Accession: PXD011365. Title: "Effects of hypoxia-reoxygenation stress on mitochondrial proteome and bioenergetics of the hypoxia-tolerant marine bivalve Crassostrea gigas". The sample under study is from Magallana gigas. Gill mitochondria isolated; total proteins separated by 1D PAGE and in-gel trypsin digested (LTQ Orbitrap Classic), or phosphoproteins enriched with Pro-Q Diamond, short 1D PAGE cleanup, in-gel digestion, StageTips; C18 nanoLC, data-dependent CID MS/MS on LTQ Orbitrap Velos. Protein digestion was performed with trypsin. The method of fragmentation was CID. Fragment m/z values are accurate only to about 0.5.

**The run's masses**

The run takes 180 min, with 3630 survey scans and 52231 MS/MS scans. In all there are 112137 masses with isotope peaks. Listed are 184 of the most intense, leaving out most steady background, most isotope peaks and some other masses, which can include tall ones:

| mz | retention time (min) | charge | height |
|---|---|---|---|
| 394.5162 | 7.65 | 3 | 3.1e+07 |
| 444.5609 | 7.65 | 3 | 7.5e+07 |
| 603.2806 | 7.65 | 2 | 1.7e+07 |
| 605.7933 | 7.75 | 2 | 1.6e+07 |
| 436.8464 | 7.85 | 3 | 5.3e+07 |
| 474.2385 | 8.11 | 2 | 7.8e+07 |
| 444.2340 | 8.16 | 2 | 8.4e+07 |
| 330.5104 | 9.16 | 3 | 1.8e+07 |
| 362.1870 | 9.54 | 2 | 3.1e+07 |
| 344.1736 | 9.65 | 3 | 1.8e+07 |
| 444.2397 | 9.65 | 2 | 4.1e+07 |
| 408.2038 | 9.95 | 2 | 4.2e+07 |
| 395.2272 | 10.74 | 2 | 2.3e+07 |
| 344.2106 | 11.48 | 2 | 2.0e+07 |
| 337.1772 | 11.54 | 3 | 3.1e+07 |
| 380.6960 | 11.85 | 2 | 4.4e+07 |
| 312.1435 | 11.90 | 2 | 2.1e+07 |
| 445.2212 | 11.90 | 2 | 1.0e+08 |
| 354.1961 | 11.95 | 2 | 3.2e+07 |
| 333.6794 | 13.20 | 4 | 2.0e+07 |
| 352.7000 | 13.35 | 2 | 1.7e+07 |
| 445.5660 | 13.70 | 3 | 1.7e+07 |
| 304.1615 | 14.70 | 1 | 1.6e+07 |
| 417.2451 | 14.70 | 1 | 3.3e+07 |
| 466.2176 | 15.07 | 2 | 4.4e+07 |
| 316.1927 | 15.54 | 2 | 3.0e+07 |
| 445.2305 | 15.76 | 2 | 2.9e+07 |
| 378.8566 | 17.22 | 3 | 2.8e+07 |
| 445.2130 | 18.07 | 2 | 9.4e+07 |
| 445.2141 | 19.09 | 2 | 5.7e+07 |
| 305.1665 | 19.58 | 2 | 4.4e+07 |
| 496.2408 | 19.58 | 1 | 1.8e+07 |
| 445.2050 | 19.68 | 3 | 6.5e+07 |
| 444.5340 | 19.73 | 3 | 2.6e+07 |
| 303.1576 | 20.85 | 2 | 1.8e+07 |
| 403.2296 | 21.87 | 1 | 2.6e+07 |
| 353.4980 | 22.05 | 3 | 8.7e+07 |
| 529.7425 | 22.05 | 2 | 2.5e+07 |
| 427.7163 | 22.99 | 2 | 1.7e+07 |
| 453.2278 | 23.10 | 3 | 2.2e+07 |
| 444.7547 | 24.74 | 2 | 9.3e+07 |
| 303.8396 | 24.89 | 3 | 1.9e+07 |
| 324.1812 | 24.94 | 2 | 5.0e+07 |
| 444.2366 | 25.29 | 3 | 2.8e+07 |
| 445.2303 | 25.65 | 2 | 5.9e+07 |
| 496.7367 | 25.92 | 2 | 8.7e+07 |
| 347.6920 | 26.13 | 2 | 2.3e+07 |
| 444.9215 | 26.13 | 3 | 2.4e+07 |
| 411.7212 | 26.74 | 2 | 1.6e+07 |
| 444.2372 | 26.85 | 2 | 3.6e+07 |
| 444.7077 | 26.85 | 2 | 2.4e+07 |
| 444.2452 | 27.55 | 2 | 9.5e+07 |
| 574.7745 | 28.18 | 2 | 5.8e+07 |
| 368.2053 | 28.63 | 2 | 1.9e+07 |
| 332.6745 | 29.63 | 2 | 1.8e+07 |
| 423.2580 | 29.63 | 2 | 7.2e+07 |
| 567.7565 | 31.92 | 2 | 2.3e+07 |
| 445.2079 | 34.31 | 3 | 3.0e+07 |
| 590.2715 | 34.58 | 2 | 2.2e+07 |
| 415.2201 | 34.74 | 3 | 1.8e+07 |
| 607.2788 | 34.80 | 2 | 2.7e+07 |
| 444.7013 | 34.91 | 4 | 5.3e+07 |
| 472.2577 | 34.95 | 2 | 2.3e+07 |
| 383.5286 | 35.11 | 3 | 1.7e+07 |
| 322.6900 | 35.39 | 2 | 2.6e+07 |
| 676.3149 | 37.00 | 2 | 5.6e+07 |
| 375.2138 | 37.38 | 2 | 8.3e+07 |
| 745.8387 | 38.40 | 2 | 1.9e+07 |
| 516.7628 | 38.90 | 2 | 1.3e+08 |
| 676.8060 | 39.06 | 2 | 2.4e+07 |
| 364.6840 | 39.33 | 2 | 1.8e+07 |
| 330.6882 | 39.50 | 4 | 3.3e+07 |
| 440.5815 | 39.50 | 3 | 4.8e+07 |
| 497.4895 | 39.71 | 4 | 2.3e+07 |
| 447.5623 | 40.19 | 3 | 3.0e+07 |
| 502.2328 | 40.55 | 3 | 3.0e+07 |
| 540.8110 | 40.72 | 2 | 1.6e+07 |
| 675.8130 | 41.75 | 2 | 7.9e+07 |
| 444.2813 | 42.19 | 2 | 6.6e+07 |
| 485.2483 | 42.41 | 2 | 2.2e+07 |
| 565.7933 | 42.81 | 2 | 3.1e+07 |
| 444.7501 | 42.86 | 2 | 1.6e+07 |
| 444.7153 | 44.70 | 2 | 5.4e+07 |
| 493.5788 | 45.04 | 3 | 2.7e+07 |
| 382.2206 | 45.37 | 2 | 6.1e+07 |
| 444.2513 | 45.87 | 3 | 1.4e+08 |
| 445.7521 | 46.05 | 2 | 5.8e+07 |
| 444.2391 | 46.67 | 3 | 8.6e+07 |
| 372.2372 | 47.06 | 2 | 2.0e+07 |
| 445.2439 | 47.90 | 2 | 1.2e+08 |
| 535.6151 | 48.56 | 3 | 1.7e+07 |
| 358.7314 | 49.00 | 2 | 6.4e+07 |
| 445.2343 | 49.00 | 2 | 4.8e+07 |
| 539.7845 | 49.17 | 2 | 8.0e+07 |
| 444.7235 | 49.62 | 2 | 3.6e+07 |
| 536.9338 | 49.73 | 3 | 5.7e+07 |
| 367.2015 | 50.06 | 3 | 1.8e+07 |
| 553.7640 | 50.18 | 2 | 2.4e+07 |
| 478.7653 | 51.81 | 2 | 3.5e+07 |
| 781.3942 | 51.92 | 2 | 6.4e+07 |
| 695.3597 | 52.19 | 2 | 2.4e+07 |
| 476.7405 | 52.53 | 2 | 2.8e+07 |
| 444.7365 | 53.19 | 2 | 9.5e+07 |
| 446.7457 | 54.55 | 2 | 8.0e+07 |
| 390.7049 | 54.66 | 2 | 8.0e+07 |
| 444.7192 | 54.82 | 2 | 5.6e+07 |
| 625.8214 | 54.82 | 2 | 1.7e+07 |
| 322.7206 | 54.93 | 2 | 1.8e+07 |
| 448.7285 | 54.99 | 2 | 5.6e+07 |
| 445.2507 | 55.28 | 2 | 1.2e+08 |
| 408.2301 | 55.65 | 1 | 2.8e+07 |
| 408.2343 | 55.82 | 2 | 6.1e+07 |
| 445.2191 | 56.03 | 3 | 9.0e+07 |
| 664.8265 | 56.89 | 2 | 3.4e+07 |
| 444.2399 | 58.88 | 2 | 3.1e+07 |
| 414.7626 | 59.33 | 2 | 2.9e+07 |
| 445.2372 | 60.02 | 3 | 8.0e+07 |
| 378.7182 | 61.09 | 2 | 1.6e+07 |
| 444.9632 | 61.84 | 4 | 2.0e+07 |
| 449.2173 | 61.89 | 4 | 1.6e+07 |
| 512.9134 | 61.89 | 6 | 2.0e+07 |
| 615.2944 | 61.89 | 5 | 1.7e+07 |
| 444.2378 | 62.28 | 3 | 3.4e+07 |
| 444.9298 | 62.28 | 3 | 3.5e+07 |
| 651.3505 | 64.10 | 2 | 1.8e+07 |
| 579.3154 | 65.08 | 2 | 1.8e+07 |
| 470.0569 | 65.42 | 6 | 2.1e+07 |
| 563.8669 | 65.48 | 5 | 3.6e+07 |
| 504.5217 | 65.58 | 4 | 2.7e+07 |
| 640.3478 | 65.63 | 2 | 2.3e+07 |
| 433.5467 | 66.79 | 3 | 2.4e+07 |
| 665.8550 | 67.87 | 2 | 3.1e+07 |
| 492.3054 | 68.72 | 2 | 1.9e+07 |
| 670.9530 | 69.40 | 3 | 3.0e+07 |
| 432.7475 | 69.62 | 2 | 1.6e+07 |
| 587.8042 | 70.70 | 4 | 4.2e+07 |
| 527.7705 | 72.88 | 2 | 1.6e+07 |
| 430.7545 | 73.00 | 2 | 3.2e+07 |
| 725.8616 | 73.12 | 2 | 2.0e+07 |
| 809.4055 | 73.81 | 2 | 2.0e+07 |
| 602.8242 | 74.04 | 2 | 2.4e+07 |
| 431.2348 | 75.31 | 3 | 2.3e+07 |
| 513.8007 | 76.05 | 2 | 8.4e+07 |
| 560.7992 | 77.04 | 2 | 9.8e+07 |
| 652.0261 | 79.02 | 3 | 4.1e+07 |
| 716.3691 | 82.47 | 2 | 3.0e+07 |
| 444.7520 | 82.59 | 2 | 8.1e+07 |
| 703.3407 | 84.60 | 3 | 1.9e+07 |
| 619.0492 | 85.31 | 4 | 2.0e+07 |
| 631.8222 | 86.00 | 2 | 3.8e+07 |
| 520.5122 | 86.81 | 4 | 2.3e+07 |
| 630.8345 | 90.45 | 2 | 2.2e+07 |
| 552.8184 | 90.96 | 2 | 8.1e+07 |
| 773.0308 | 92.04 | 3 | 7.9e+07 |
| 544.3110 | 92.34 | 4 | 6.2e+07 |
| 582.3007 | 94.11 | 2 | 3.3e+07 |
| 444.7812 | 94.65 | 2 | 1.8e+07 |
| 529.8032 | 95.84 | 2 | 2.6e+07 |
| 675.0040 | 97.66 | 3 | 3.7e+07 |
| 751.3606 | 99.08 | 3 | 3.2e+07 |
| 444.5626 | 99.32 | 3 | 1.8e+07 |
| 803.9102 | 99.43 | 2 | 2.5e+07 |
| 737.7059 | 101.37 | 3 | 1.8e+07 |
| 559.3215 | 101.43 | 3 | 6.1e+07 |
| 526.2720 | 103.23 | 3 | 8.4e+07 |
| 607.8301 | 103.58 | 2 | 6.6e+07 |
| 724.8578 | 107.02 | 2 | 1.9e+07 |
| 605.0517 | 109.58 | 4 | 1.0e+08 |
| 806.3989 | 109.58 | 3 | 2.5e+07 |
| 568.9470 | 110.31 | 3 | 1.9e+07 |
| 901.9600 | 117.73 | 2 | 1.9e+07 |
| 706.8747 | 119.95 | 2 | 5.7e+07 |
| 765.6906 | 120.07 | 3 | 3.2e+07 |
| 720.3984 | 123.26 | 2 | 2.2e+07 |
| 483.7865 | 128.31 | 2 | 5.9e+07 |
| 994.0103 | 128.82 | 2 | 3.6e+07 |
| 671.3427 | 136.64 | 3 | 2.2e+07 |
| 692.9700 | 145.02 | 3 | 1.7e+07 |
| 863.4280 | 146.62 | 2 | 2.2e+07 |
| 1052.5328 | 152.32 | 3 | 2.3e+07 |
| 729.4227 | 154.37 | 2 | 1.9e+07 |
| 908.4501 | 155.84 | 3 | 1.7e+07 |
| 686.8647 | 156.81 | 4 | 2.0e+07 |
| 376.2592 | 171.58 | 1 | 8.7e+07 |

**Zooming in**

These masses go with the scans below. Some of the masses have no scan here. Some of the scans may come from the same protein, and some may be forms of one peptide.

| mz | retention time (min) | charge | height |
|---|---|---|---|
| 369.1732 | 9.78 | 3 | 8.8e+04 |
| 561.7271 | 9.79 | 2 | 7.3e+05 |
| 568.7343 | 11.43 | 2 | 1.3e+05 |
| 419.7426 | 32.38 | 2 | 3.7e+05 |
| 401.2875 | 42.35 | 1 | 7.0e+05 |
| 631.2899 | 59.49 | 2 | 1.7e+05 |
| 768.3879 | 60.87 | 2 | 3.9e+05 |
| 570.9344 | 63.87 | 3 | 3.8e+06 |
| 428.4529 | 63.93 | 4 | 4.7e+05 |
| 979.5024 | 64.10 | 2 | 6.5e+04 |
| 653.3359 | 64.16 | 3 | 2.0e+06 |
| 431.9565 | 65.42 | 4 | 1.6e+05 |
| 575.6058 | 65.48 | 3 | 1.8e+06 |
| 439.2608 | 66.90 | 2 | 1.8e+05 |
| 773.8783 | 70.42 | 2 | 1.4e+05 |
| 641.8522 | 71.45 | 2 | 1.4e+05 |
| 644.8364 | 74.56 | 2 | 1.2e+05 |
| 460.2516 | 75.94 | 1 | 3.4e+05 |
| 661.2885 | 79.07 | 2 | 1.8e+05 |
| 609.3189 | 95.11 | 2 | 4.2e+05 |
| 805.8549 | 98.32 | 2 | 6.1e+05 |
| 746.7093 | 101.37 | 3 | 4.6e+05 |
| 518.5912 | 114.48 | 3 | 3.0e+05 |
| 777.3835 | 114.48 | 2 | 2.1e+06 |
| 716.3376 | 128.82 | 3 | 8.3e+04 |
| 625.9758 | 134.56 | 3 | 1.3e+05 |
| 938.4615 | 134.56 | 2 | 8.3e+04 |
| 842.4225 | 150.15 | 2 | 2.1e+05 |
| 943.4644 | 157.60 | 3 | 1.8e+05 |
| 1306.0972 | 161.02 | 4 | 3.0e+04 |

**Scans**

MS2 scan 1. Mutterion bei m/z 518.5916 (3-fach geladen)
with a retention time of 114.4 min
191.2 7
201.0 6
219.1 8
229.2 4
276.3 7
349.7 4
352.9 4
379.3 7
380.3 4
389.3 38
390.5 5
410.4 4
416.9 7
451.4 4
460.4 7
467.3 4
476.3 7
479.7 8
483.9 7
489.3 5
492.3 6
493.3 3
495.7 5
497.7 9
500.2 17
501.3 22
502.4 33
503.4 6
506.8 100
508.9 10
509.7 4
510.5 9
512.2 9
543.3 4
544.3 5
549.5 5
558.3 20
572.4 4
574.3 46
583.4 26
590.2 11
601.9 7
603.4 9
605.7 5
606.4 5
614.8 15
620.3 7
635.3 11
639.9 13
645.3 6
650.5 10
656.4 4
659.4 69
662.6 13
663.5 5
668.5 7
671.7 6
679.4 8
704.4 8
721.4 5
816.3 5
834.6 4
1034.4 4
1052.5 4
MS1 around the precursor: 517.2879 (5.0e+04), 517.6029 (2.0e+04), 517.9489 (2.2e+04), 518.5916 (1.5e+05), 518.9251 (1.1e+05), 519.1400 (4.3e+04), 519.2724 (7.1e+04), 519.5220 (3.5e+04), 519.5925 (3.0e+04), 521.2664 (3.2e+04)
Possible identities:
1. AFDDWSQTTILTR (99%)
Source protein: methylmalonate-semialdehyde dehydrogenase (CoA acylating) (CGI_10016140, K1R252, Magallana gigas)
Identified fragments: 191.2 (a2); 219.1 (b2); 276.3 (y2); 389.3 (y3); 390.5 (y3 13C); 460.4 (y8(2+)); 476.3 (b8(2+)); 502.4 (y4); 503.4 (y4 13C); 574.3 (b10-H2O(2+)); 583.4 (b10(2+)); 603.4 (y5); 635.3 (b5); 639.9 (b11(2+)); 659.4 (y11-H2O(2+)); 668.5 (y11(2+)); 704.4 (y6); 1052.5 (b9)

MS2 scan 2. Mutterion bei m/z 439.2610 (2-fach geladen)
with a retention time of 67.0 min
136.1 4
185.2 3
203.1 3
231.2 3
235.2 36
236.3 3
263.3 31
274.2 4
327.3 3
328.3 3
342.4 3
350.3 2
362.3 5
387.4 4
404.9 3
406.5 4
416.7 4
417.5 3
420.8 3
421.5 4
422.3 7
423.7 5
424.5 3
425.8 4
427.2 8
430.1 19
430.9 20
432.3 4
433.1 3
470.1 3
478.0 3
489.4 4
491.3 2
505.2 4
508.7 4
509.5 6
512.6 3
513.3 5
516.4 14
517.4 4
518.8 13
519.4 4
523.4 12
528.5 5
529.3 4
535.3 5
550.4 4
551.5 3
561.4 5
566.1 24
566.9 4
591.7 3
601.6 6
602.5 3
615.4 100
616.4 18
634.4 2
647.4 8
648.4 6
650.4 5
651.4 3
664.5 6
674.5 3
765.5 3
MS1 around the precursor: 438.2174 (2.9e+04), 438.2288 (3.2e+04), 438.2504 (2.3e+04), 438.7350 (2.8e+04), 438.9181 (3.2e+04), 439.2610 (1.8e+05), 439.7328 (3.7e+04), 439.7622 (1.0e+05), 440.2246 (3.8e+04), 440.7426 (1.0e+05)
Possible identities:
1. YVVELVR (35%)
Source protein: Poly [ADP-ribose] polymerase 12 (A0A8W8MJR2, Magallana gigas), if the peptide is right
Identified fragments: 235.2 (a2); 263.3 (b2); 274.2 (y2); 362.3 (b3); 387.4 (y3); 430.1 (parent-H2O(2+)); 491.3 (b4); 516.4 (y4); 517.4 (y4 13C); 615.4 (y5); 616.4 (y5 13C)

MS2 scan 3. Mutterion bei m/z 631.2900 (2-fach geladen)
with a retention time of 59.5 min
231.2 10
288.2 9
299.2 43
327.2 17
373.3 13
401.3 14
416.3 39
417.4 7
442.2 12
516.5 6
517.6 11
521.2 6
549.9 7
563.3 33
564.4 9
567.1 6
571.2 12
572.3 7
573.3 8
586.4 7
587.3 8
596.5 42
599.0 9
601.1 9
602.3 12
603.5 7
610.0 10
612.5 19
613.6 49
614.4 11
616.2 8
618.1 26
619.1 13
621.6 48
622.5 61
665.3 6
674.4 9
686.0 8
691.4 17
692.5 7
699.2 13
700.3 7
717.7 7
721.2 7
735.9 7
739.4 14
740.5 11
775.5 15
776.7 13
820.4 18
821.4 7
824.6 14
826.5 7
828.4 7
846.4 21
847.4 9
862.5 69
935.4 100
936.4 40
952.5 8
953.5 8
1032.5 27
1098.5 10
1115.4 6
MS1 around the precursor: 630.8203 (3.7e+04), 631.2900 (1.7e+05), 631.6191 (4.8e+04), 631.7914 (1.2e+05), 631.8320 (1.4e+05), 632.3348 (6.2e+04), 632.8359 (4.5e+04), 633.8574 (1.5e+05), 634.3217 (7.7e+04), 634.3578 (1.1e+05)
Possible identities:
1. YYDEQFPTAK (99%)
Source protein: Coatomer subunit zeta (CGI_10027384, K1Q6U0, Magallana gigas)
Identified fragments: 299.2 (a2); 327.2 (b2); 416.3 (y4); 417.4 (y4 13C); 442.2 (b3); 549.9 (y9(2+)); 563.3 (y5); 564.4 (y5 13C); 571.2 (b4); 622.5 (parent-H2O(2+)); 691.4 (y6); 692.5 (y6 13C); 699.2 (b5); 700.3 (b5 13C); 820.4 (y7); 821.4 (y7 13C); 828.4 (b6-H2O); 846.4 (b6); 847.4 (b6 13C); 935.4 (y8); 936.4 (y8 13C); 1098.5 (y9); 1115.4 (b9)

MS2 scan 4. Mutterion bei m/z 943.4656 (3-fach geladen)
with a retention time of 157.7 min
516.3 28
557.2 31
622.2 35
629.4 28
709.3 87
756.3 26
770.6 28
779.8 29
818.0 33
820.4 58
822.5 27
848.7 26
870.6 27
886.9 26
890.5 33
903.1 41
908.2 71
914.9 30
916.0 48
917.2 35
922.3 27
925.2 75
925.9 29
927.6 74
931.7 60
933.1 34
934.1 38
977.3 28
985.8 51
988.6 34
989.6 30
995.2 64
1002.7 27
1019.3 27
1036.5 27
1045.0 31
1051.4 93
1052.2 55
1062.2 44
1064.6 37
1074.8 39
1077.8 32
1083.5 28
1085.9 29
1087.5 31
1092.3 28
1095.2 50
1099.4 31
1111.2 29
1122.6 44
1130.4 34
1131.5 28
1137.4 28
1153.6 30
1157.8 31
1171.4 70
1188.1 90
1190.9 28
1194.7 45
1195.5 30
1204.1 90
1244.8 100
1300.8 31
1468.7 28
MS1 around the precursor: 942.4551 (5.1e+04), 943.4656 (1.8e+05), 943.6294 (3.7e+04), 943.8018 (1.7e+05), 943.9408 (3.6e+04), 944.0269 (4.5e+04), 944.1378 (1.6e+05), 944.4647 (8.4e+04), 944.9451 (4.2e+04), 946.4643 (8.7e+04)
Possible identities:
1. ISVNNQLSDEEIDTVFTTLSEAFQK (60%)
Source protein: Serine palmitoyltransferase 1 (S4SCW4, Magallana gigas), if the peptide is right
Identified fragments: 622.2 (y5); 709.3 (y6); 779.8 (b14(2+)); 822.5 (y7); 903.1 (b16(2+)); 1083.5 (b10-NH3); 1087.5 (y19(2+)); 1095.2 (b20-H2O(2+)); 1153.6 (y10-H2O); 1171.4 (y10); 1204.1 (b22(2+)); 1468.7 (y13-H2O)

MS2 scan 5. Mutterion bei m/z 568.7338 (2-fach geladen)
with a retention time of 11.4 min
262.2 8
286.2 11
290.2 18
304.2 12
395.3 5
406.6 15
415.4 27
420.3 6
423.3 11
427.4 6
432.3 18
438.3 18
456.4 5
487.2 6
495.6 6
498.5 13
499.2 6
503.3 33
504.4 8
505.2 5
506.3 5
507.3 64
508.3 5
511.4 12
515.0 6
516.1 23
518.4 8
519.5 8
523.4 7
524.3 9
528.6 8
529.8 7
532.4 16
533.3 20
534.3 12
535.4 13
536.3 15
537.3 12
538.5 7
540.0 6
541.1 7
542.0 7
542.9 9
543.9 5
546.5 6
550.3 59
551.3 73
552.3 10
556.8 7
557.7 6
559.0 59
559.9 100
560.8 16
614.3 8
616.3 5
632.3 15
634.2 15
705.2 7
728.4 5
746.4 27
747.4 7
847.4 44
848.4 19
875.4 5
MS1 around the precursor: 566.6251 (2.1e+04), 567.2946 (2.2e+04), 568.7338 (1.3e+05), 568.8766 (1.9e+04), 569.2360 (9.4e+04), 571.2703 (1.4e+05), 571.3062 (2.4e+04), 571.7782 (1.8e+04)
Possible identities:
1. DC[Propionamide]TNEAQER (90%)
Source protein: CCHC-type domain-containing protein (A0A8W8M8M9, Magallana gigas)
Identified fragments: 262.2 (a2); 286.2 (y2-H2O); 290.2 (b2); 304.2 (y2); 432.3 (y3); 487.2 (b4-H2O); 503.3 (y4); 504.4 (y4 13C); 505.2 (b4); 511.4 (y8(2+)); 559.9 (parent-H2O(2+)); 614.3 (y5-H2O); 616.3 (b5-H2O); 632.3 (y5); 634.2 (b5); 705.2 (b6); 728.4 (y6-H2O); 746.4 (y6); 747.4 (y6 13C); 847.4 (y7); 848.4 (y7 13C)

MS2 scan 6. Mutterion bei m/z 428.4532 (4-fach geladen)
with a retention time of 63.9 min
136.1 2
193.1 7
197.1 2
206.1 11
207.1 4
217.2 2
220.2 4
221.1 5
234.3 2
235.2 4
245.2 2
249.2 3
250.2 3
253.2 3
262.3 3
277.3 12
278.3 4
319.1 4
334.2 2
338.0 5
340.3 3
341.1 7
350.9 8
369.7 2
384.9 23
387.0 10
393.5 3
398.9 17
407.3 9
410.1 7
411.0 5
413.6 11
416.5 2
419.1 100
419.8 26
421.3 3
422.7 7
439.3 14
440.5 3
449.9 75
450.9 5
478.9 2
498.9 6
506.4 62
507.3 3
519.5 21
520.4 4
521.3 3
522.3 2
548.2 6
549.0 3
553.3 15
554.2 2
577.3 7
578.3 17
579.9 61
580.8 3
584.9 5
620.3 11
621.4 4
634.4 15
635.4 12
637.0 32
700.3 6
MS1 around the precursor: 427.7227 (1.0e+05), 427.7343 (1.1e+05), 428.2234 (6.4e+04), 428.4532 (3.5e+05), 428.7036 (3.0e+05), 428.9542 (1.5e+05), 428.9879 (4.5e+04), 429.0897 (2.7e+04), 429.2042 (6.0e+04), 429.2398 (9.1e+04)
Possible identities:
1. HDSVNFIC[Carbamidomethyl]DHPEIK (99%)
Source protein: methylmalonate-semialdehyde dehydrogenase (CoA acylating) (CGI_10016140, K1R252, Magallana gigas)
Identified fragments: 253.2 (b2); 277.3 (b5(2+)); 340.3 (b3); 387.0 (y9(3+)); 407.3 (b7(2+)); 439.3 (b4); 440.5 (b4 13C); 449.9 (y7(2+)); 506.4 (y8(2+)); 553.3 (b5); 554.2 (b5 13C); 579.9 (y9(2+)); 637.0 (y10(2+)); 700.3 (b6)

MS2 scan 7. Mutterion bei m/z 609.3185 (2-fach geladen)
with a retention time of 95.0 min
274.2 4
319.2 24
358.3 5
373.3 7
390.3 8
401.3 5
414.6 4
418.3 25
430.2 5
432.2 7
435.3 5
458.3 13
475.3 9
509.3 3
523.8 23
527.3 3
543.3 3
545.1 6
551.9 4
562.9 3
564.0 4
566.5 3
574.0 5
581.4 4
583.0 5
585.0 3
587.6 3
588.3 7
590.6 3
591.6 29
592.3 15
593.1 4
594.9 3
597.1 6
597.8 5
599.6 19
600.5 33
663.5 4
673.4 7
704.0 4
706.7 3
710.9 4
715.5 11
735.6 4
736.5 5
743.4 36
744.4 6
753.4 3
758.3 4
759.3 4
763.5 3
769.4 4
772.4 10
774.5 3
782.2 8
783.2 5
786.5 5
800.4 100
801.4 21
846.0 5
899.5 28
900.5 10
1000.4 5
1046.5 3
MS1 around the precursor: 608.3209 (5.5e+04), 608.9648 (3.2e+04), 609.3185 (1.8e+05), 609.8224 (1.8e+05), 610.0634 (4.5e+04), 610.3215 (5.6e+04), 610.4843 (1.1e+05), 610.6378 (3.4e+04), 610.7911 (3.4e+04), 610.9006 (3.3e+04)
Possible identities:
1. GNFVGPTILHY (99%)
Source protein: methylmalonate-semialdehyde dehydrogenase (CoA acylating) (CGI_10016140, K1R252, Magallana gigas)
Identified fragments: 319.2 (y2 or b3); 390.3 (a4); 418.3 (b4); 432.2 (y3); 458.3 (b5-NH3); 475.3 (b5); 523.8 (y9(2+)); 600.5 (parent-H2O(2+)); 673.4 (b7); 743.4 (y6); 744.4 (y6 13C); 769.4 (b8-NH3); 786.5 (b8); 800.4 (y7); 801.4 (y7 13C); 899.5 (y8 or b9); 1046.5 (y9)

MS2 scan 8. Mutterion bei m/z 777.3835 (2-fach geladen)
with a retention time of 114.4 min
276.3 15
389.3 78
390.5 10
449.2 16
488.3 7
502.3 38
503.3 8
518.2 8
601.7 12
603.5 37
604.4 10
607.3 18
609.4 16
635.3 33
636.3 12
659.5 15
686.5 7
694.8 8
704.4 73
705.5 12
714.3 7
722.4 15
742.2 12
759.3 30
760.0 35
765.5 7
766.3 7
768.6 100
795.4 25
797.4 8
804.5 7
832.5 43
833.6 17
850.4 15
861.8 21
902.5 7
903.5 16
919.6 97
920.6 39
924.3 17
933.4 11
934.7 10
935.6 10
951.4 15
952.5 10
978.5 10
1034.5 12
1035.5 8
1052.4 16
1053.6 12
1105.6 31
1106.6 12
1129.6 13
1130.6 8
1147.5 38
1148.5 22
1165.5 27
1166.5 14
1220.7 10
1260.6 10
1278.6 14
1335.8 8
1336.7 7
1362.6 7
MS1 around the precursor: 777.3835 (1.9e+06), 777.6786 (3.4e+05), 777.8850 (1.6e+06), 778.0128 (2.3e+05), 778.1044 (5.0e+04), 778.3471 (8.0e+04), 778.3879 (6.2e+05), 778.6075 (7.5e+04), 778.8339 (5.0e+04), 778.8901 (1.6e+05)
The same neutral mass as scan 1, in a different charge state and at about the same time. The peaks in common include that scan's b5, b9, y2, y3, y4, y5 and y6.
Possible identities:
1. AFDDWSQTTILTR (99%)
Source protein: methylmalonate-semialdehyde dehydrogenase (CoA acylating) (CGI_10016140, K1R252, Magallana gigas)
Identified fragments: 276.3 (y2); 389.3 (y3); 390.5 (y3 13C); 449.2 (b4); 502.3 (y4); 503.3 (y4 13C); 603.5 (y5); 604.4 (y5 13C); 607.3 (a5); 635.3 (b5); 636.3 (b5 13C); 659.5 (y11-H2O(2+)); 686.5 (y6-H2O); 704.4 (y6); 705.5 (y6 13C); 722.4 (b6); 742.2 (y12(2+)); 768.6 (parent-H2O(2+)); 832.5 (y7); 833.6 (y7 13C); 850.4 (b7); 902.5 (y8-NH3); 919.6 (y8); 920.6 (y8 13C); 933.4 (b8-H2O); 951.4 (b8); 952.5 (b8 13C); 1034.5 (b9-H2O); 1052.4 (b9); 1053.6 (b9 13C); 1105.6 (y9); 1106.6 (y9 13C); 1147.5 (b10-H2O); 1148.5 (b10-H2O 13C); 1165.5 (b10); 1166.5 (b10 13C); 1220.7 (y10); 1260.6 (b11-H2O); 1278.6 (b11); 1362.6 (b12-NH3)

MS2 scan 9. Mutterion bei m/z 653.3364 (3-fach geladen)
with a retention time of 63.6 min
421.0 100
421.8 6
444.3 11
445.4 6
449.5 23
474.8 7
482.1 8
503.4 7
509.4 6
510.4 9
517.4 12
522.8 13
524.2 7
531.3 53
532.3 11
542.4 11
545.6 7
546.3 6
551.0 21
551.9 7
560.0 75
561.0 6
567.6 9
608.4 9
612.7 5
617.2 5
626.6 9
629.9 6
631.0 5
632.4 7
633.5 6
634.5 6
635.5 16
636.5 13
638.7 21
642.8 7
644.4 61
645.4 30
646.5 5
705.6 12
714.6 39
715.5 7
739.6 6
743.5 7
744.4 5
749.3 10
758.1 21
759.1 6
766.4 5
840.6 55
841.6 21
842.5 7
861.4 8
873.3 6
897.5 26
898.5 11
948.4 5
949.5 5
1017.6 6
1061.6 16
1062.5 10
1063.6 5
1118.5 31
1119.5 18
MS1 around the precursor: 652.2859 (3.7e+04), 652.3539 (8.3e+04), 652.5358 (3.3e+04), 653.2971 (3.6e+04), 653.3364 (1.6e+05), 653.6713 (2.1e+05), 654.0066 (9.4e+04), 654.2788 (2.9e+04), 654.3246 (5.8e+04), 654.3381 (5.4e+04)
Possible identities:
1. VNAGHEPGADLGPVISPEAK (99%)
Source protein: methylmalonate-semialdehyde dehydrogenase (CoA acylating) (CGI_10016140, K1R252, Magallana gigas)
Identified fragments: 421.0 (y8(2+)); 444.3 (y4); 449.5 (y9(2+)); 474.8 (b10(2+)); 531.3 (y5); 532.3 (y5 13C); 551.0 (b12-H2O(2+)); 560.0 (b12(2+)); 608.4 (b13(2+) or b6); 644.4 (y6); 645.4 (y6 13C); 705.6 (b15-H2O(2+)); 714.6 (b15(2+)); 743.5 (y7); 758.1 (b16(2+)); 840.6 (y8); 841.6 (y8 13C); 897.5 (y9); 898.5 (y9 13C); 948.4 (b10); 1061.6 (b11); 1062.5 (b11 13C); 1118.5 (b12); 1119.5 (b12 13C)

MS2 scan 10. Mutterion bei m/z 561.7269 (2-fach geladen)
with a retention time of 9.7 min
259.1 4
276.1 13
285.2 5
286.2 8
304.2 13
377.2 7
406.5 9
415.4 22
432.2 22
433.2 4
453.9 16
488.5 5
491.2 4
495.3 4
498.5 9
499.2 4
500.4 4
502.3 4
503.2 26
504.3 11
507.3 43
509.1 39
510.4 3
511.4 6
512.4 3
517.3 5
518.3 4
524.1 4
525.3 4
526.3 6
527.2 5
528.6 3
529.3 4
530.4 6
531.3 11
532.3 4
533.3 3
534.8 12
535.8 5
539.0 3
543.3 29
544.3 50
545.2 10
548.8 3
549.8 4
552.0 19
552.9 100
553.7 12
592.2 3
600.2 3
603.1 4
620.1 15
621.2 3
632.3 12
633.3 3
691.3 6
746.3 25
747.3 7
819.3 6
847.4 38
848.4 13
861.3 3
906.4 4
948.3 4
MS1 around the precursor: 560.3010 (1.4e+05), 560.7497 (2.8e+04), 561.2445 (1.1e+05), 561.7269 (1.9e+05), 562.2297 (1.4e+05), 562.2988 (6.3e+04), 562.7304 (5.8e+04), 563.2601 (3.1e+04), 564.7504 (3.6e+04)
Against scan 5, this peptide measures about 14.01 Da lighter. Recurring here: scan 5's y2, y3, y4, y5, y6 and y7. Moved by the same mass: that scan's b2 to 276.1, b4 to 491.2, b5 to 620.1, b6 to 691.3.
Possible identities:
1. DC[Carbamidomethyl]TNEAQER (99%)
Source protein: CCHC-type domain-containing protein (A0A8W8M8M9, Magallana gigas)
Identified fragments: 276.1 (b2); 286.2 (y2-H2O); 304.2 (y2); 377.2 (b3); 432.2 (y3); 433.2 (y3 13C); 491.2 (b4); 503.2 (y4); 504.3 (y4 13C); 552.9 (parent-H2O(2+)); 592.2 (a5); 603.1 (b5-NH3); 620.1 (b5); 621.2 (b5 13C); 632.3 (y5); 633.3 (y5 13C); 691.3 (b6); 746.3 (y6); 747.3 (y6 13C); 819.3 (b7); 847.4 (y7); 848.4 (y7 13C); 948.3 (b8)

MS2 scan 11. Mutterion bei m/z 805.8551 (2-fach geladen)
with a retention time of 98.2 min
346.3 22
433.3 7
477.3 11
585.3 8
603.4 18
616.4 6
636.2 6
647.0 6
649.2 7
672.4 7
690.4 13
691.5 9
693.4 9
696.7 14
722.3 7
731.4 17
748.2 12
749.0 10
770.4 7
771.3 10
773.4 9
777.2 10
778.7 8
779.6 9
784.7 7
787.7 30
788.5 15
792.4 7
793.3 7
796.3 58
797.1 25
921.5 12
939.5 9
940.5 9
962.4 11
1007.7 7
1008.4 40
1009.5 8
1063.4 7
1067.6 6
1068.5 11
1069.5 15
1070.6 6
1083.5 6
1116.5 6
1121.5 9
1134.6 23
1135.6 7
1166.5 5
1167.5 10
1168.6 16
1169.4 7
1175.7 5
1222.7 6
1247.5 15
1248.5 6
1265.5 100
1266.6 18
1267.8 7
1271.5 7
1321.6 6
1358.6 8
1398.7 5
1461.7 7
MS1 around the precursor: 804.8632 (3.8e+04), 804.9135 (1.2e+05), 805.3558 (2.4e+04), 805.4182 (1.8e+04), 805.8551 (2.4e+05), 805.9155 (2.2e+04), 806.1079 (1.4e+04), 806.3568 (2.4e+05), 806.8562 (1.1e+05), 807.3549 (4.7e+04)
Possible identities:
1. SDDATLSGSQTAMPVM (99%)
Source protein: methylmalonate-semialdehyde dehydrogenase (CoA acylating) (CGI_10016140, K1R252, Magallana gigas)
Identified fragments: 346.3 (y3); 477.3 (y4); 585.3 (b6-H2O); 603.4 (b6); 649.2 (y6); 672.4 (b7-H2O); 690.4 (b7); 777.2 (y7); 921.5 (y9); 962.4 (b10); 1008.4 (y10); 1009.5 (y10 13C); 1063.4 (b11); 1116.5 (b12-H2O); 1121.5 (y11); 1134.6 (b12); 1135.6 (b12 13C); 1222.7 (y12); 1247.5 (b13-H2O); 1265.5 (b13); 1266.6 (b13 13C); 1461.7 (b15)

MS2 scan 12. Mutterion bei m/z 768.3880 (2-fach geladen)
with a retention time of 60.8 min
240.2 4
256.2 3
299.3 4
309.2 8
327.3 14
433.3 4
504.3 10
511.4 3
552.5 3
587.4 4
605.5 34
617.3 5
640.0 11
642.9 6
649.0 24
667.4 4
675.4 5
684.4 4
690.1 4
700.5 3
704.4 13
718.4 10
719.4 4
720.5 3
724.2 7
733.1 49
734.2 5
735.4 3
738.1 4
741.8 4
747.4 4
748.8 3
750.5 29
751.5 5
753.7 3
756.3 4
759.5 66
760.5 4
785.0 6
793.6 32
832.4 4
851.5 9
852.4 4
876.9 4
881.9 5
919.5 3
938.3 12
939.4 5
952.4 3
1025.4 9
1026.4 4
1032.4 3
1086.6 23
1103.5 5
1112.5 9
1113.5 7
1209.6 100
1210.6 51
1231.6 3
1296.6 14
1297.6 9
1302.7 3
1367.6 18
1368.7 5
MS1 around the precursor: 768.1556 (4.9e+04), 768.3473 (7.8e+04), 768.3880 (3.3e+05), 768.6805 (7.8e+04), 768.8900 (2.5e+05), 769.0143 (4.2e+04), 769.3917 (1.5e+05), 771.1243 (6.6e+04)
Possible identities:
1. TLWGPYAGWAQASK (50%)
Source protein: N-glycosylase/DNA lyase (CGI_10026890, K1RSU3, Magallana gigas), if the peptide is right
Identified fragments: 433.3 (y4); 504.3 (y5); 700.5 (b6-H2O); 718.4 (b6); 719.4 (b6 13C); 747.4 (y7); 759.5 (parent-H2O(2+)); 1032.4 (b9); 1103.5 (b10); 1231.6 (b11); 1302.7 (b12)

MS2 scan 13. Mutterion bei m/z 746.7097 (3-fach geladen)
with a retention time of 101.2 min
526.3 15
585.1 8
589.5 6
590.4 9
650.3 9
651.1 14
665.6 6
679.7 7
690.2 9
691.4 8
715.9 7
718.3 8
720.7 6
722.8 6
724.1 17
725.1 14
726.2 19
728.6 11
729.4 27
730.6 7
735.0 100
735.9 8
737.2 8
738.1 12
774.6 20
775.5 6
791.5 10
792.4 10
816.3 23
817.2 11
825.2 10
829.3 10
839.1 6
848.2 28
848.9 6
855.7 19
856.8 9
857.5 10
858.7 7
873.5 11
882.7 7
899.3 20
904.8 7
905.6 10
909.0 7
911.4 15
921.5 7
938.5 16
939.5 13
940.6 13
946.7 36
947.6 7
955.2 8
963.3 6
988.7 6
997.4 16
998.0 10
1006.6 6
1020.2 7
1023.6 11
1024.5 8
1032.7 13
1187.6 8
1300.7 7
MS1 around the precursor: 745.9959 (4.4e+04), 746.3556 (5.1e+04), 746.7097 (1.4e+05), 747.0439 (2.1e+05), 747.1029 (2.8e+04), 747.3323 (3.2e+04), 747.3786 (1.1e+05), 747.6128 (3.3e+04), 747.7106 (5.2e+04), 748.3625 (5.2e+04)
Possible identities:
1. LINANPYGN[Deamidated]GTAIFTTNGATAR (55%)
2. LINANPYGNGTAIFTTN[Deamidated]GATAR (15%)
Source protein: methylmalonate-semialdehyde dehydrogenase (CoA acylating) (CGI_10016140, K1R252, Magallana gigas), if the peptide is right
Identified fragments (top candidate): 526.3 (b5); 589.5 (y6); 651.1 (b13(2+)); 791.5 (y8); 873.5 (b17-H2O(2+)); 882.7 (b17(2+)); 911.4 (b18(2+)); 921.5 (y9-NH3); 938.5 (y9); 946.7 (b19(2+)); 1006.6 (y20(2+)); 1023.6 (b21-H2O(2+)); 1032.7 (b21(2+)); 1187.6 (b12); 1300.7 (b13)

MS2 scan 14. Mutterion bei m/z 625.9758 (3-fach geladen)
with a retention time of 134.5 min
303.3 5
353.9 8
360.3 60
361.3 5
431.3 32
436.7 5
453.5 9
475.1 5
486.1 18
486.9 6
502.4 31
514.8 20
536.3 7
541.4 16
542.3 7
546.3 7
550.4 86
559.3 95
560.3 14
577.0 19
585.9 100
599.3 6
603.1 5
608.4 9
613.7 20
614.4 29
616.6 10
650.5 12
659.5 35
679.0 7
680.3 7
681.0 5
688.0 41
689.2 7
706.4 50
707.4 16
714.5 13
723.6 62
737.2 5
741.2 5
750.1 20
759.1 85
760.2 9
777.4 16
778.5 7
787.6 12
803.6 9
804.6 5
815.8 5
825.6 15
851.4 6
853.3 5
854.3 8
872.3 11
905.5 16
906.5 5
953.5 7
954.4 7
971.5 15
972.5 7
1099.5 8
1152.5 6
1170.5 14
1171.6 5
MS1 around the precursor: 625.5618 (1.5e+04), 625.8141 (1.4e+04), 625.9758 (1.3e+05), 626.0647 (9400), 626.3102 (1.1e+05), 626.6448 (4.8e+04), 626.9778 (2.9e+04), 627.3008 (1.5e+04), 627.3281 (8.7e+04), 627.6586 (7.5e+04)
Possible identities:
1. ENC[Carbamidomethyl]LNQLVGAAFGAAGQR (99%)
Source protein: methylmalonate-semialdehyde dehydrogenase (CoA acylating) (CGI_10016140, K1R252, Magallana gigas)
Identified fragments: 303.3 (y2); 353.9 (y7(2+)); 360.3 (y3); 361.3 (y3 13C); 431.3 (y4); 453.5 (y10(2+)); 502.4 (y5); 514.8 (b9(2+)); 541.4 (b10-H2O(2+) or y6-H2O); 550.4 (b10(2+)); 559.3 (y6); 560.3 (y6 13C); 577.0 (b11-H2O(2+)); 585.9 (b11(2+)); 650.5 (b12-H2O(2+)); 659.5 (b12(2+)); 679.0 (b13-H2O(2+)); 688.0 (b13(2+)); 706.4 (y7); 707.4 (y7 13C); 714.5 (b14-H2O(2+)); 723.6 (b14(2+)); 750.1 (b15-H2O(2+)); 759.1 (b15(2+)); 777.4 (y8); 787.6 (b16(2+)); 851.4 (b17(2+)); 854.3 (b7-H2O); 872.3 (b7); 905.5 (y10); 906.5 (y10 13C); 953.5 (b8-H2O); 954.4 (b8-NH3); 971.5 (b8); 972.5 (b8 13C); 1099.5 (b10); 1152.5 (b11-H2O); 1170.5 (b11); 1171.6 (b11 13C)

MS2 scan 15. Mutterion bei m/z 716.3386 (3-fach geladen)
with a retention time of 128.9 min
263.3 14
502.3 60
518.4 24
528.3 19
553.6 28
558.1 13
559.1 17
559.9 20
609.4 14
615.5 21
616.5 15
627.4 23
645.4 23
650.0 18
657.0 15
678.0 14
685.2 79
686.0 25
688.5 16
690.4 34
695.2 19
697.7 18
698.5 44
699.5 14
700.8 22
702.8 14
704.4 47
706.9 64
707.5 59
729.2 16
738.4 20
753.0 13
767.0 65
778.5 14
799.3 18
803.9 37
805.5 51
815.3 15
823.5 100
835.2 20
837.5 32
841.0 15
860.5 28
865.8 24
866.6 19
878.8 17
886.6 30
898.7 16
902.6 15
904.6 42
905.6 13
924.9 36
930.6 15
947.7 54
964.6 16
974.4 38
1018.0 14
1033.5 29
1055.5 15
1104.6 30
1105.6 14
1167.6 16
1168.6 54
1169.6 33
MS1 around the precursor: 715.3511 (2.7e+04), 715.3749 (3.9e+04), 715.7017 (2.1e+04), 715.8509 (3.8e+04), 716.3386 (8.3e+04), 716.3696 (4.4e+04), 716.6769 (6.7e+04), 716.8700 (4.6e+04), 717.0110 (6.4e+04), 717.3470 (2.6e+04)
Possible identities:
1. DFEDALHQVQEGYIPETR (99%)
Source protein: DUF389 domain-containing protein (A0A8W8MS85, Magallana gigas)
Identified fragments: 263.3 (b2); 502.3 (y4); 528.3 (b9(2+)); 615.5 (y5); 657.0 (b11(2+)); 685.2 (b12(2+)); 729.2 (y12(2+)); 767.0 (b13(2+)); 778.5 (y6); 823.5 (b14(2+)); 835.2 (y7); 878.8 (y15(2+)); 964.6 (y8); 1055.5 (b9)

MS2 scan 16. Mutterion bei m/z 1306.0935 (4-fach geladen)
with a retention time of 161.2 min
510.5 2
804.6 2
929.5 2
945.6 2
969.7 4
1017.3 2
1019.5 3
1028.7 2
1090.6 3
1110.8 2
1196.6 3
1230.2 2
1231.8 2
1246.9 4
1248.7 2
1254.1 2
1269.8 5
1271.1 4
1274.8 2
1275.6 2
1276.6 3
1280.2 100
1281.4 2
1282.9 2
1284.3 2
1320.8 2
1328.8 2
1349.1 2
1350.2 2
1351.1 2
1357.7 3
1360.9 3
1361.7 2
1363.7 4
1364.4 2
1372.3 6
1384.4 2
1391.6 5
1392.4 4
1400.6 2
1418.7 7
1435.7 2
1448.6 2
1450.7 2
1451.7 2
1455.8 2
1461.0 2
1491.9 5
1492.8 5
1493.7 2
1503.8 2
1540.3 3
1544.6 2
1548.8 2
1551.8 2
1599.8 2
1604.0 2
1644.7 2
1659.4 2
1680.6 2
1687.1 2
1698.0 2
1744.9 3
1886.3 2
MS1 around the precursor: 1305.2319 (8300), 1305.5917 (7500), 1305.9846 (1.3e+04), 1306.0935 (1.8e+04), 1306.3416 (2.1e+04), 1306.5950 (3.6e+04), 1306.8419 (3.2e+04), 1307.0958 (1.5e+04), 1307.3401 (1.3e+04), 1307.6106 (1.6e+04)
Possible identities: unassigned

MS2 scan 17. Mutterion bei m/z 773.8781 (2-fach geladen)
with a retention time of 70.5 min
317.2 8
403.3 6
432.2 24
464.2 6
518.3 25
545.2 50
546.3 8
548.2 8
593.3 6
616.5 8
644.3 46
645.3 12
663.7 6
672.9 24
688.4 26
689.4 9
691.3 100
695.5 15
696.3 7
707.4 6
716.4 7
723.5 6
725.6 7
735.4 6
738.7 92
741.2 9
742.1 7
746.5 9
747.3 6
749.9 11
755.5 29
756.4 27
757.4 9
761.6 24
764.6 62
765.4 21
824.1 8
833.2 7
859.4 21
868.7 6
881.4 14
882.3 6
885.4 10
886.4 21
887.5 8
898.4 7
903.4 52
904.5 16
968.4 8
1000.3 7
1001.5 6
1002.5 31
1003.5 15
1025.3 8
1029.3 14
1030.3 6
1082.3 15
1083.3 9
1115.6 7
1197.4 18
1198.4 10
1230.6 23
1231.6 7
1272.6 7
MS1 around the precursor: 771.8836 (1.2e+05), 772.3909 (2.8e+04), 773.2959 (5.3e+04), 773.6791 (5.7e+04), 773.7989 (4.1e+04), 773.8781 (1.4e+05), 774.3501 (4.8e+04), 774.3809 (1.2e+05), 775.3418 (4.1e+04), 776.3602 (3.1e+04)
Possible identities:
1. [Carbamidomethyl]-VC[Carbamidomethyl]DLVQSGIDQGAK (90%)
Source protein: methylmalonate-semialdehyde dehydrogenase (CoA acylating) (CGI_10016140, K1R252, Magallana gigas)
Identified fragments: 317.2 (b2); 403.3 (y4); 432.2 (b3); 518.3 (y5); 545.2 (b4); 546.3 (b4 13C); 644.3 (b5); 645.3 (b5 13C); 688.4 (y7); 689.4 (y7 13C); 764.6 (parent-H2O(2+)); 859.4 (b7); 885.4 (y9-H2O); 886.4 (y9-NH3); 887.5 (y9-NH3 13C); 898.4 (b8-H2O); 903.4 (y9); 904.5 (y9 13C); 1002.5 (y10); 1003.5 (y10 13C); 1115.6 (y11); 1230.6 (y12); 1231.6 (y12 13C); 1272.6 (b11)

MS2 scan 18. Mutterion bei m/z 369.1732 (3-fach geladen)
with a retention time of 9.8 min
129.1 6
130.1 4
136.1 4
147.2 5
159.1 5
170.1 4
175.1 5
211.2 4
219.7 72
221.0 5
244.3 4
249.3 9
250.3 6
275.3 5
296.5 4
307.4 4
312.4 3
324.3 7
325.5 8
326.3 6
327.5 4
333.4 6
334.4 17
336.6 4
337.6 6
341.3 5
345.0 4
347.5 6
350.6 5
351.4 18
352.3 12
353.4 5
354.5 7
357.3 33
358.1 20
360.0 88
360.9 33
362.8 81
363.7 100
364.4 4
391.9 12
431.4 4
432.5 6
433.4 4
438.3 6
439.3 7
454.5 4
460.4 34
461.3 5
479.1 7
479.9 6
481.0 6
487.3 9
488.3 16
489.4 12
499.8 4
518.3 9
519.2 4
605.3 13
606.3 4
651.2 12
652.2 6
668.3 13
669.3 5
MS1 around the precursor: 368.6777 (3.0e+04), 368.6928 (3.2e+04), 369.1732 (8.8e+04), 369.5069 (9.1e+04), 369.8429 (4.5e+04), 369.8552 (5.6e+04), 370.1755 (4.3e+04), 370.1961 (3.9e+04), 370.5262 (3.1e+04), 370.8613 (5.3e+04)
Possible identities:
1. WHDNDYKK (99%)
Source protein: Small ribosomal subunit protein uS12 (CGI_10028140, K1RK12, Magallana gigas)
Identified fragments: 136.1 (Y immonium); 147.2 (y1); 219.7 (y3(2+)); 275.3 (y2); 324.3 (b2); 334.4 (y5(2+)); 391.9 (y6(2+)); 438.3 (y3); 439.3 (b3); 460.4 (y7(2+)); 651.2 (b5-NH3); 652.2 (b5-NH3 13C); 668.3 (b5); 669.3 (b5 13C)

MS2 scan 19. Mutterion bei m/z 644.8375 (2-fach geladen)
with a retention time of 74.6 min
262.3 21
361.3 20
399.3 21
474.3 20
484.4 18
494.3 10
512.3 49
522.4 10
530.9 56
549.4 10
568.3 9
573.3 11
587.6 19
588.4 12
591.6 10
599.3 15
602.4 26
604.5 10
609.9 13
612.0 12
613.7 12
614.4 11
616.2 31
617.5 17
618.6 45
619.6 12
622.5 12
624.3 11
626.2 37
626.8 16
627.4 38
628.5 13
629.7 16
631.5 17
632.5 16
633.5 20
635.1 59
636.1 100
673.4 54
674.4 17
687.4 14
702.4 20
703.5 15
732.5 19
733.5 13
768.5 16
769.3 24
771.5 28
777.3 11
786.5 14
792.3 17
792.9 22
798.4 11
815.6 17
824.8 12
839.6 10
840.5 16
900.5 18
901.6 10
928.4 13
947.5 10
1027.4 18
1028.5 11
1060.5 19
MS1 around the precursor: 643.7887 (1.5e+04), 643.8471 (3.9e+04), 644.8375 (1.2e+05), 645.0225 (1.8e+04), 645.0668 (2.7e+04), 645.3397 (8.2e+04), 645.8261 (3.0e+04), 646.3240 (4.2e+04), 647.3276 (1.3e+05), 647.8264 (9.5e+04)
Possible identities:
1. VEC[Carbamidomethyl]NLAQIVSR (99%)
Source protein: Copine-3 (CGI_10011897, K1PQ79, Magallana gigas)
Identified fragments: 262.3 (y2); 474.3 (y4); 530.9 (y9(2+)); 599.3 (b5-NH3); 602.4 (y5); 616.2 (b5); 636.1 (parent-H2O(2+)); 673.4 (y6); 674.4 (y6 13C); 687.4 (b6); 786.5 (y7); 900.5 (y8); 901.6 (y8 13C); 928.4 (b8); 1027.4 (b9); 1028.5 (b9 13C); 1060.5 (y9)

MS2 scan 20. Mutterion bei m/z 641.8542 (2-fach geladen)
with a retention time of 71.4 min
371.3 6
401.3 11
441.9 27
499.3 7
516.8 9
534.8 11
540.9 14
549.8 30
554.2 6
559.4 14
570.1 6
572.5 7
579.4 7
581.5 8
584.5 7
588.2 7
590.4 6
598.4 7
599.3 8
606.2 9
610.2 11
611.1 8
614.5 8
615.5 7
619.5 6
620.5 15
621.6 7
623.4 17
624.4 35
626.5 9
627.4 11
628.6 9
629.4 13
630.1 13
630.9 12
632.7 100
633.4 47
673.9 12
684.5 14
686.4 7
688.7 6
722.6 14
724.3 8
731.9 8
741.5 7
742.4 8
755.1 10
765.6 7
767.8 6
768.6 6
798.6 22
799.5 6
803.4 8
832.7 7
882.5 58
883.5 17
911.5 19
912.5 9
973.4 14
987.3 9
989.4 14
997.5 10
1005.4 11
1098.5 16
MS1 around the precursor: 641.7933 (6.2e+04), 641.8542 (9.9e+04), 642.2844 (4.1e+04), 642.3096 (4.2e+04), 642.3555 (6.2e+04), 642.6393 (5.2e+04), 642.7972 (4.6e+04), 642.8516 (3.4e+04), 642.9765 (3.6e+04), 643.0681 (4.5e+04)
Possible identities:
1. AITDPTPELVAR (90%)
Source protein: FYVE-type domain-containing protein (A0A8W8KK63, Magallana gigas)
Identified fragments: 401.3 (b4); 441.9 (y8(2+)); 499.3 (y9(2+)); 549.8 (y10(2+)); 599.3 (b6); 632.7 (parent-H2O(2+)); 684.5 (y6); 882.5 (y8); 883.5 (y8 13C); 997.5 (y9); 1098.5 (y10)

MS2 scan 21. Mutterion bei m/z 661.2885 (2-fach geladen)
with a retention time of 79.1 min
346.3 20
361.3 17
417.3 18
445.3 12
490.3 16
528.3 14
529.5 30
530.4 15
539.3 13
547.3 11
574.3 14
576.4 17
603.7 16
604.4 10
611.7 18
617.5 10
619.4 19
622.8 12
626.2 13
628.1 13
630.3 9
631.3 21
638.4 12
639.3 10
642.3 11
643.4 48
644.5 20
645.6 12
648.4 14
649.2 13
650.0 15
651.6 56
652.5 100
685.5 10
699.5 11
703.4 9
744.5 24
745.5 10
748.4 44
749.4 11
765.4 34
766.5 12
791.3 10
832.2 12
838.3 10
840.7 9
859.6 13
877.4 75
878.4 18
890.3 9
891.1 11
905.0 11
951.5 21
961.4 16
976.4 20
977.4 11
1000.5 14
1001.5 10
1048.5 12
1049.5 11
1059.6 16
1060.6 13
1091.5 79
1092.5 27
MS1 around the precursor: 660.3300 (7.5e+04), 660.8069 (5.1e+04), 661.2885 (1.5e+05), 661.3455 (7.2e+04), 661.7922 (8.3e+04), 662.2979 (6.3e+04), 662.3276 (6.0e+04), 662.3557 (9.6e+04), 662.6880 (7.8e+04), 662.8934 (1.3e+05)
Possible identities: no reliable match

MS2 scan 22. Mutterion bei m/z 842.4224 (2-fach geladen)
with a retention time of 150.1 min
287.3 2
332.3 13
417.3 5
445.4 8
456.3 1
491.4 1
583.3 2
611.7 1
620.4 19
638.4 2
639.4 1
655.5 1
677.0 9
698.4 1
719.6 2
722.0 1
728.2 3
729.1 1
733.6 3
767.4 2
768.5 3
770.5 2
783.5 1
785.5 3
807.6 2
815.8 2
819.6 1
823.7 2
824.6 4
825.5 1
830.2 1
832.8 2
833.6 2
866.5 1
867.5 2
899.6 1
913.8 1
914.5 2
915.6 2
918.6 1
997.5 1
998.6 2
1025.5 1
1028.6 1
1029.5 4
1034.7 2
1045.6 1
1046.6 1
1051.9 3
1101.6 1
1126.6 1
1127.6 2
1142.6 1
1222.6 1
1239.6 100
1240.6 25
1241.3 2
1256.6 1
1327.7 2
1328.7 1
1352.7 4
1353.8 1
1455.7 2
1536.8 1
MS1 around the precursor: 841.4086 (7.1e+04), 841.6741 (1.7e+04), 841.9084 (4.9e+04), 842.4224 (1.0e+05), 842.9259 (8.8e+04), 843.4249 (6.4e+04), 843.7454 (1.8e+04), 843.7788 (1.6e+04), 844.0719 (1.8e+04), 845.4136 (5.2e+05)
Possible identities:
1. AFLIPLDESDNFFR (99%)
Source protein: BSD domain-containing protein (A0A8W8HY89, Magallana gigas)
Identified fragments: 332.3 (b3); 417.3 (a4); 445.4 (b4); 620.4 (y10(2+)); 677.0 (y11(2+)); 733.6 (y12(2+)); 767.4 (y6-H2O); 768.5 (y6-NH3); 785.5 (y6); 914.5 (y7); 1029.5 (y8); 1239.6 (y10); 1240.6 (y10 13C); 1352.7 (y11); 1353.8 (y11 13C)

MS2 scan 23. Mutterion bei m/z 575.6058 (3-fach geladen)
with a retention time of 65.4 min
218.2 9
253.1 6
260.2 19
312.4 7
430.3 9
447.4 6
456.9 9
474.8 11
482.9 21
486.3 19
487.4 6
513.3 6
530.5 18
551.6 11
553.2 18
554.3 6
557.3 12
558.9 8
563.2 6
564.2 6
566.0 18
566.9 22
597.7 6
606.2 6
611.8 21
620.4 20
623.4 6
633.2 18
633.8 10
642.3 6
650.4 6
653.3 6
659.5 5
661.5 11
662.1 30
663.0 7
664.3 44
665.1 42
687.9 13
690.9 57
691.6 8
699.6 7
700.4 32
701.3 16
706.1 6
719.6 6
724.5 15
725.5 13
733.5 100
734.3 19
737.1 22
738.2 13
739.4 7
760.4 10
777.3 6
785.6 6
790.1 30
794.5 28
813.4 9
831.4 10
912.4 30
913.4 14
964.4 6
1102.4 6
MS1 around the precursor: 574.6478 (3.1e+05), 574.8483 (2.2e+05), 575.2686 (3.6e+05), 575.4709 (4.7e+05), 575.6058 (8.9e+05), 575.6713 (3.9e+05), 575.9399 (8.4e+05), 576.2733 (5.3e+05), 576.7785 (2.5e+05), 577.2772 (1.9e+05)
Relative to scan 6, this peptide measures about 14.01 Da heavier. The peaks in common include scan 6's b2, b5 and b6. Moved by the same mass, divided by the ion's charge: that scan's y7(2+) to 456.9, y8(2+) to 513.3.
Possible identities:
1. HDSVNFIC[Propionamide]DHPEIK (90%)
Source protein: methylmalonate-semialdehyde dehydrogenase (CoA acylating) (CGI_10016140, K1R252, Magallana gigas)
Identified fragments: 253.1 (b2); 260.2 (y2); 456.9 (y7(2+)); 486.3 (y4); 487.4 (y4 13C); 513.3 (y8(2+)); 551.6 (b9(2+)); 553.2 (b5); 554.3 (b5 13C); 606.2 (y5-NH3); 620.4 (b10(2+)); 623.4 (y5); 700.4 (b6); 701.3 (b6 13C); 724.5 (b12-H2O(2+)); 733.5 (b12(2+)); 737.1 (y12(2+)); 790.1 (b13(2+)); 794.5 (y13(2+)); 813.4 (b7); 912.4 (y7); 913.4 (y7 13C); 1102.4 (b9)

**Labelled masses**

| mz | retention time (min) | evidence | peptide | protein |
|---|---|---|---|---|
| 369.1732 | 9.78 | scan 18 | WHDNDYKK | Small ribosomal subunit protein uS12 (K1RK12) |
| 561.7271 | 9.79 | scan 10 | DC[Carbamidomethyl]TNEAQER | CCHC-type domain-containing protein (A0A8W8M8M9) |
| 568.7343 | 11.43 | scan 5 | DC[Propionamide]TNEAQER | CCHC-type domain-containing protein (A0A8W8M8M9) |
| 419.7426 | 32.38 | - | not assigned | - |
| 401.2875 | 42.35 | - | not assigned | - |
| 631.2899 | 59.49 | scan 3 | YYDEQFPTAK | Coatomer subunit zeta (K1Q6U0) |
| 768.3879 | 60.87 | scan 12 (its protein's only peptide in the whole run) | TLWGPYAGWAQASK (uncertain) | N-glycosylase/DNA lyase (K1RSU3), if the peptide is right (rests on one peptide) |
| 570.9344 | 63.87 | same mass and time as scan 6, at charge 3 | HDSVNFIC[Carbamidomethyl]DHPEIK | methylmalonate-semialdehyde dehydrogenase (CoA acylating) (K1R252) |
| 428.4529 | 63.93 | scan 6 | HDSVNFIC[Carbamidomethyl]DHPEIK | methylmalonate-semialdehyde dehydrogenase (CoA acylating) (K1R252) |
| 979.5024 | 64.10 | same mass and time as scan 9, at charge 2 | VNAGHEPGADLGPVISPEAK | methylmalonate-semialdehyde dehydrogenase (CoA acylating) (K1R252) |
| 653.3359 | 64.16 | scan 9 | VNAGHEPGADLGPVISPEAK | methylmalonate-semialdehyde dehydrogenase (CoA acylating) (K1R252) |
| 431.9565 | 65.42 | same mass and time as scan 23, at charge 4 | HDSVNFIC[Propionamide]DHPEIK | methylmalonate-semialdehyde dehydrogenase (CoA acylating) (K1R252) |
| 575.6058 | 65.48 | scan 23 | HDSVNFIC[Propionamide]DHPEIK | methylmalonate-semialdehyde dehydrogenase (CoA acylating) (K1R252) |
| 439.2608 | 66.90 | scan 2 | YVVELVR (only a guess) | Poly [ADP-ribose] polymerase 12 (A0A8W8MJR2), if the peptide is right |
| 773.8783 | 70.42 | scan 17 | [Carbamidomethyl]-VC[Carbamidomethyl]DLVQSGIDQGAK | methylmalonate-semialdehyde dehydrogenase (CoA acylating) (K1R252) |
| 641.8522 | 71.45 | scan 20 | AITDPTPELVAR | FYVE-type domain-containing protein (A0A8W8KK63) |
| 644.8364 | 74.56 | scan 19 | VEC[Carbamidomethyl]NLAQIVSR | Copine-3 (K1PQ79) |
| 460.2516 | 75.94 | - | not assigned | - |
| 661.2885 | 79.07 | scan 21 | not assigned | - |
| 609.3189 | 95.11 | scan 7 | GNFVGPTILHY | methylmalonate-semialdehyde dehydrogenase (CoA acylating) (K1R252) |
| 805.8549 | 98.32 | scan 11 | SDDATLSGSQTAMPVM | methylmalonate-semialdehyde dehydrogenase (CoA acylating) (K1R252) |
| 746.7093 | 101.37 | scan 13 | LINANPYGN[Deamidated]GTAIFTTNGATAR (uncertain) | methylmalonate-semialdehyde dehydrogenase (CoA acylating) (K1R252), if the peptide is right |
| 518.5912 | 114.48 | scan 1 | AFDDWSQTTILTR | methylmalonate-semialdehyde dehydrogenase (CoA acylating) (K1R252) |
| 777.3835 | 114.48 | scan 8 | AFDDWSQTTILTR | methylmalonate-semialdehyde dehydrogenase (CoA acylating) (K1R252) |
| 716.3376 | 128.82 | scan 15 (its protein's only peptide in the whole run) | DFEDALHQVQEGYIPETR | DUF389 domain-containing protein (A0A8W8MS85) (rests on one peptide) |
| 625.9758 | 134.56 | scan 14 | ENC[Carbamidomethyl]LNQLVGAAFGAAGQR | methylmalonate-semialdehyde dehydrogenase (CoA acylating) (K1R252) |
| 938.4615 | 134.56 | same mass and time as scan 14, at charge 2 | ENC[Carbamidomethyl]LNQLVGAAFGAAGQR | methylmalonate-semialdehyde dehydrogenase (CoA acylating) (K1R252) |
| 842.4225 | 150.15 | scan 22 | AFLIPLDESDNFFR | BSD domain-containing protein (A0A8W8HY89) |
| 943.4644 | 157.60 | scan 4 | ISVNNQLSDEEIDTVFTTLSEAFQK (uncertain) | Serine palmitoyltransferase 1 (S4SCW4), if the peptide is right |
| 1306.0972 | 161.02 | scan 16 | not assigned | - |

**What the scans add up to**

- Scans 1, 6, 7, 8, 9, 11, 14, 17 and 23: 7 peptides of methylmalonate-semialdehyde dehydrogenase (CoA acylating) (CGI_10016140, K1R252, Magallana gigas). These scans cover residues 80-92, 233-246, 290-307, 336-355, 358-371, 387-397 and 509-524 of its 525 residues. Scan 13 may belong here too.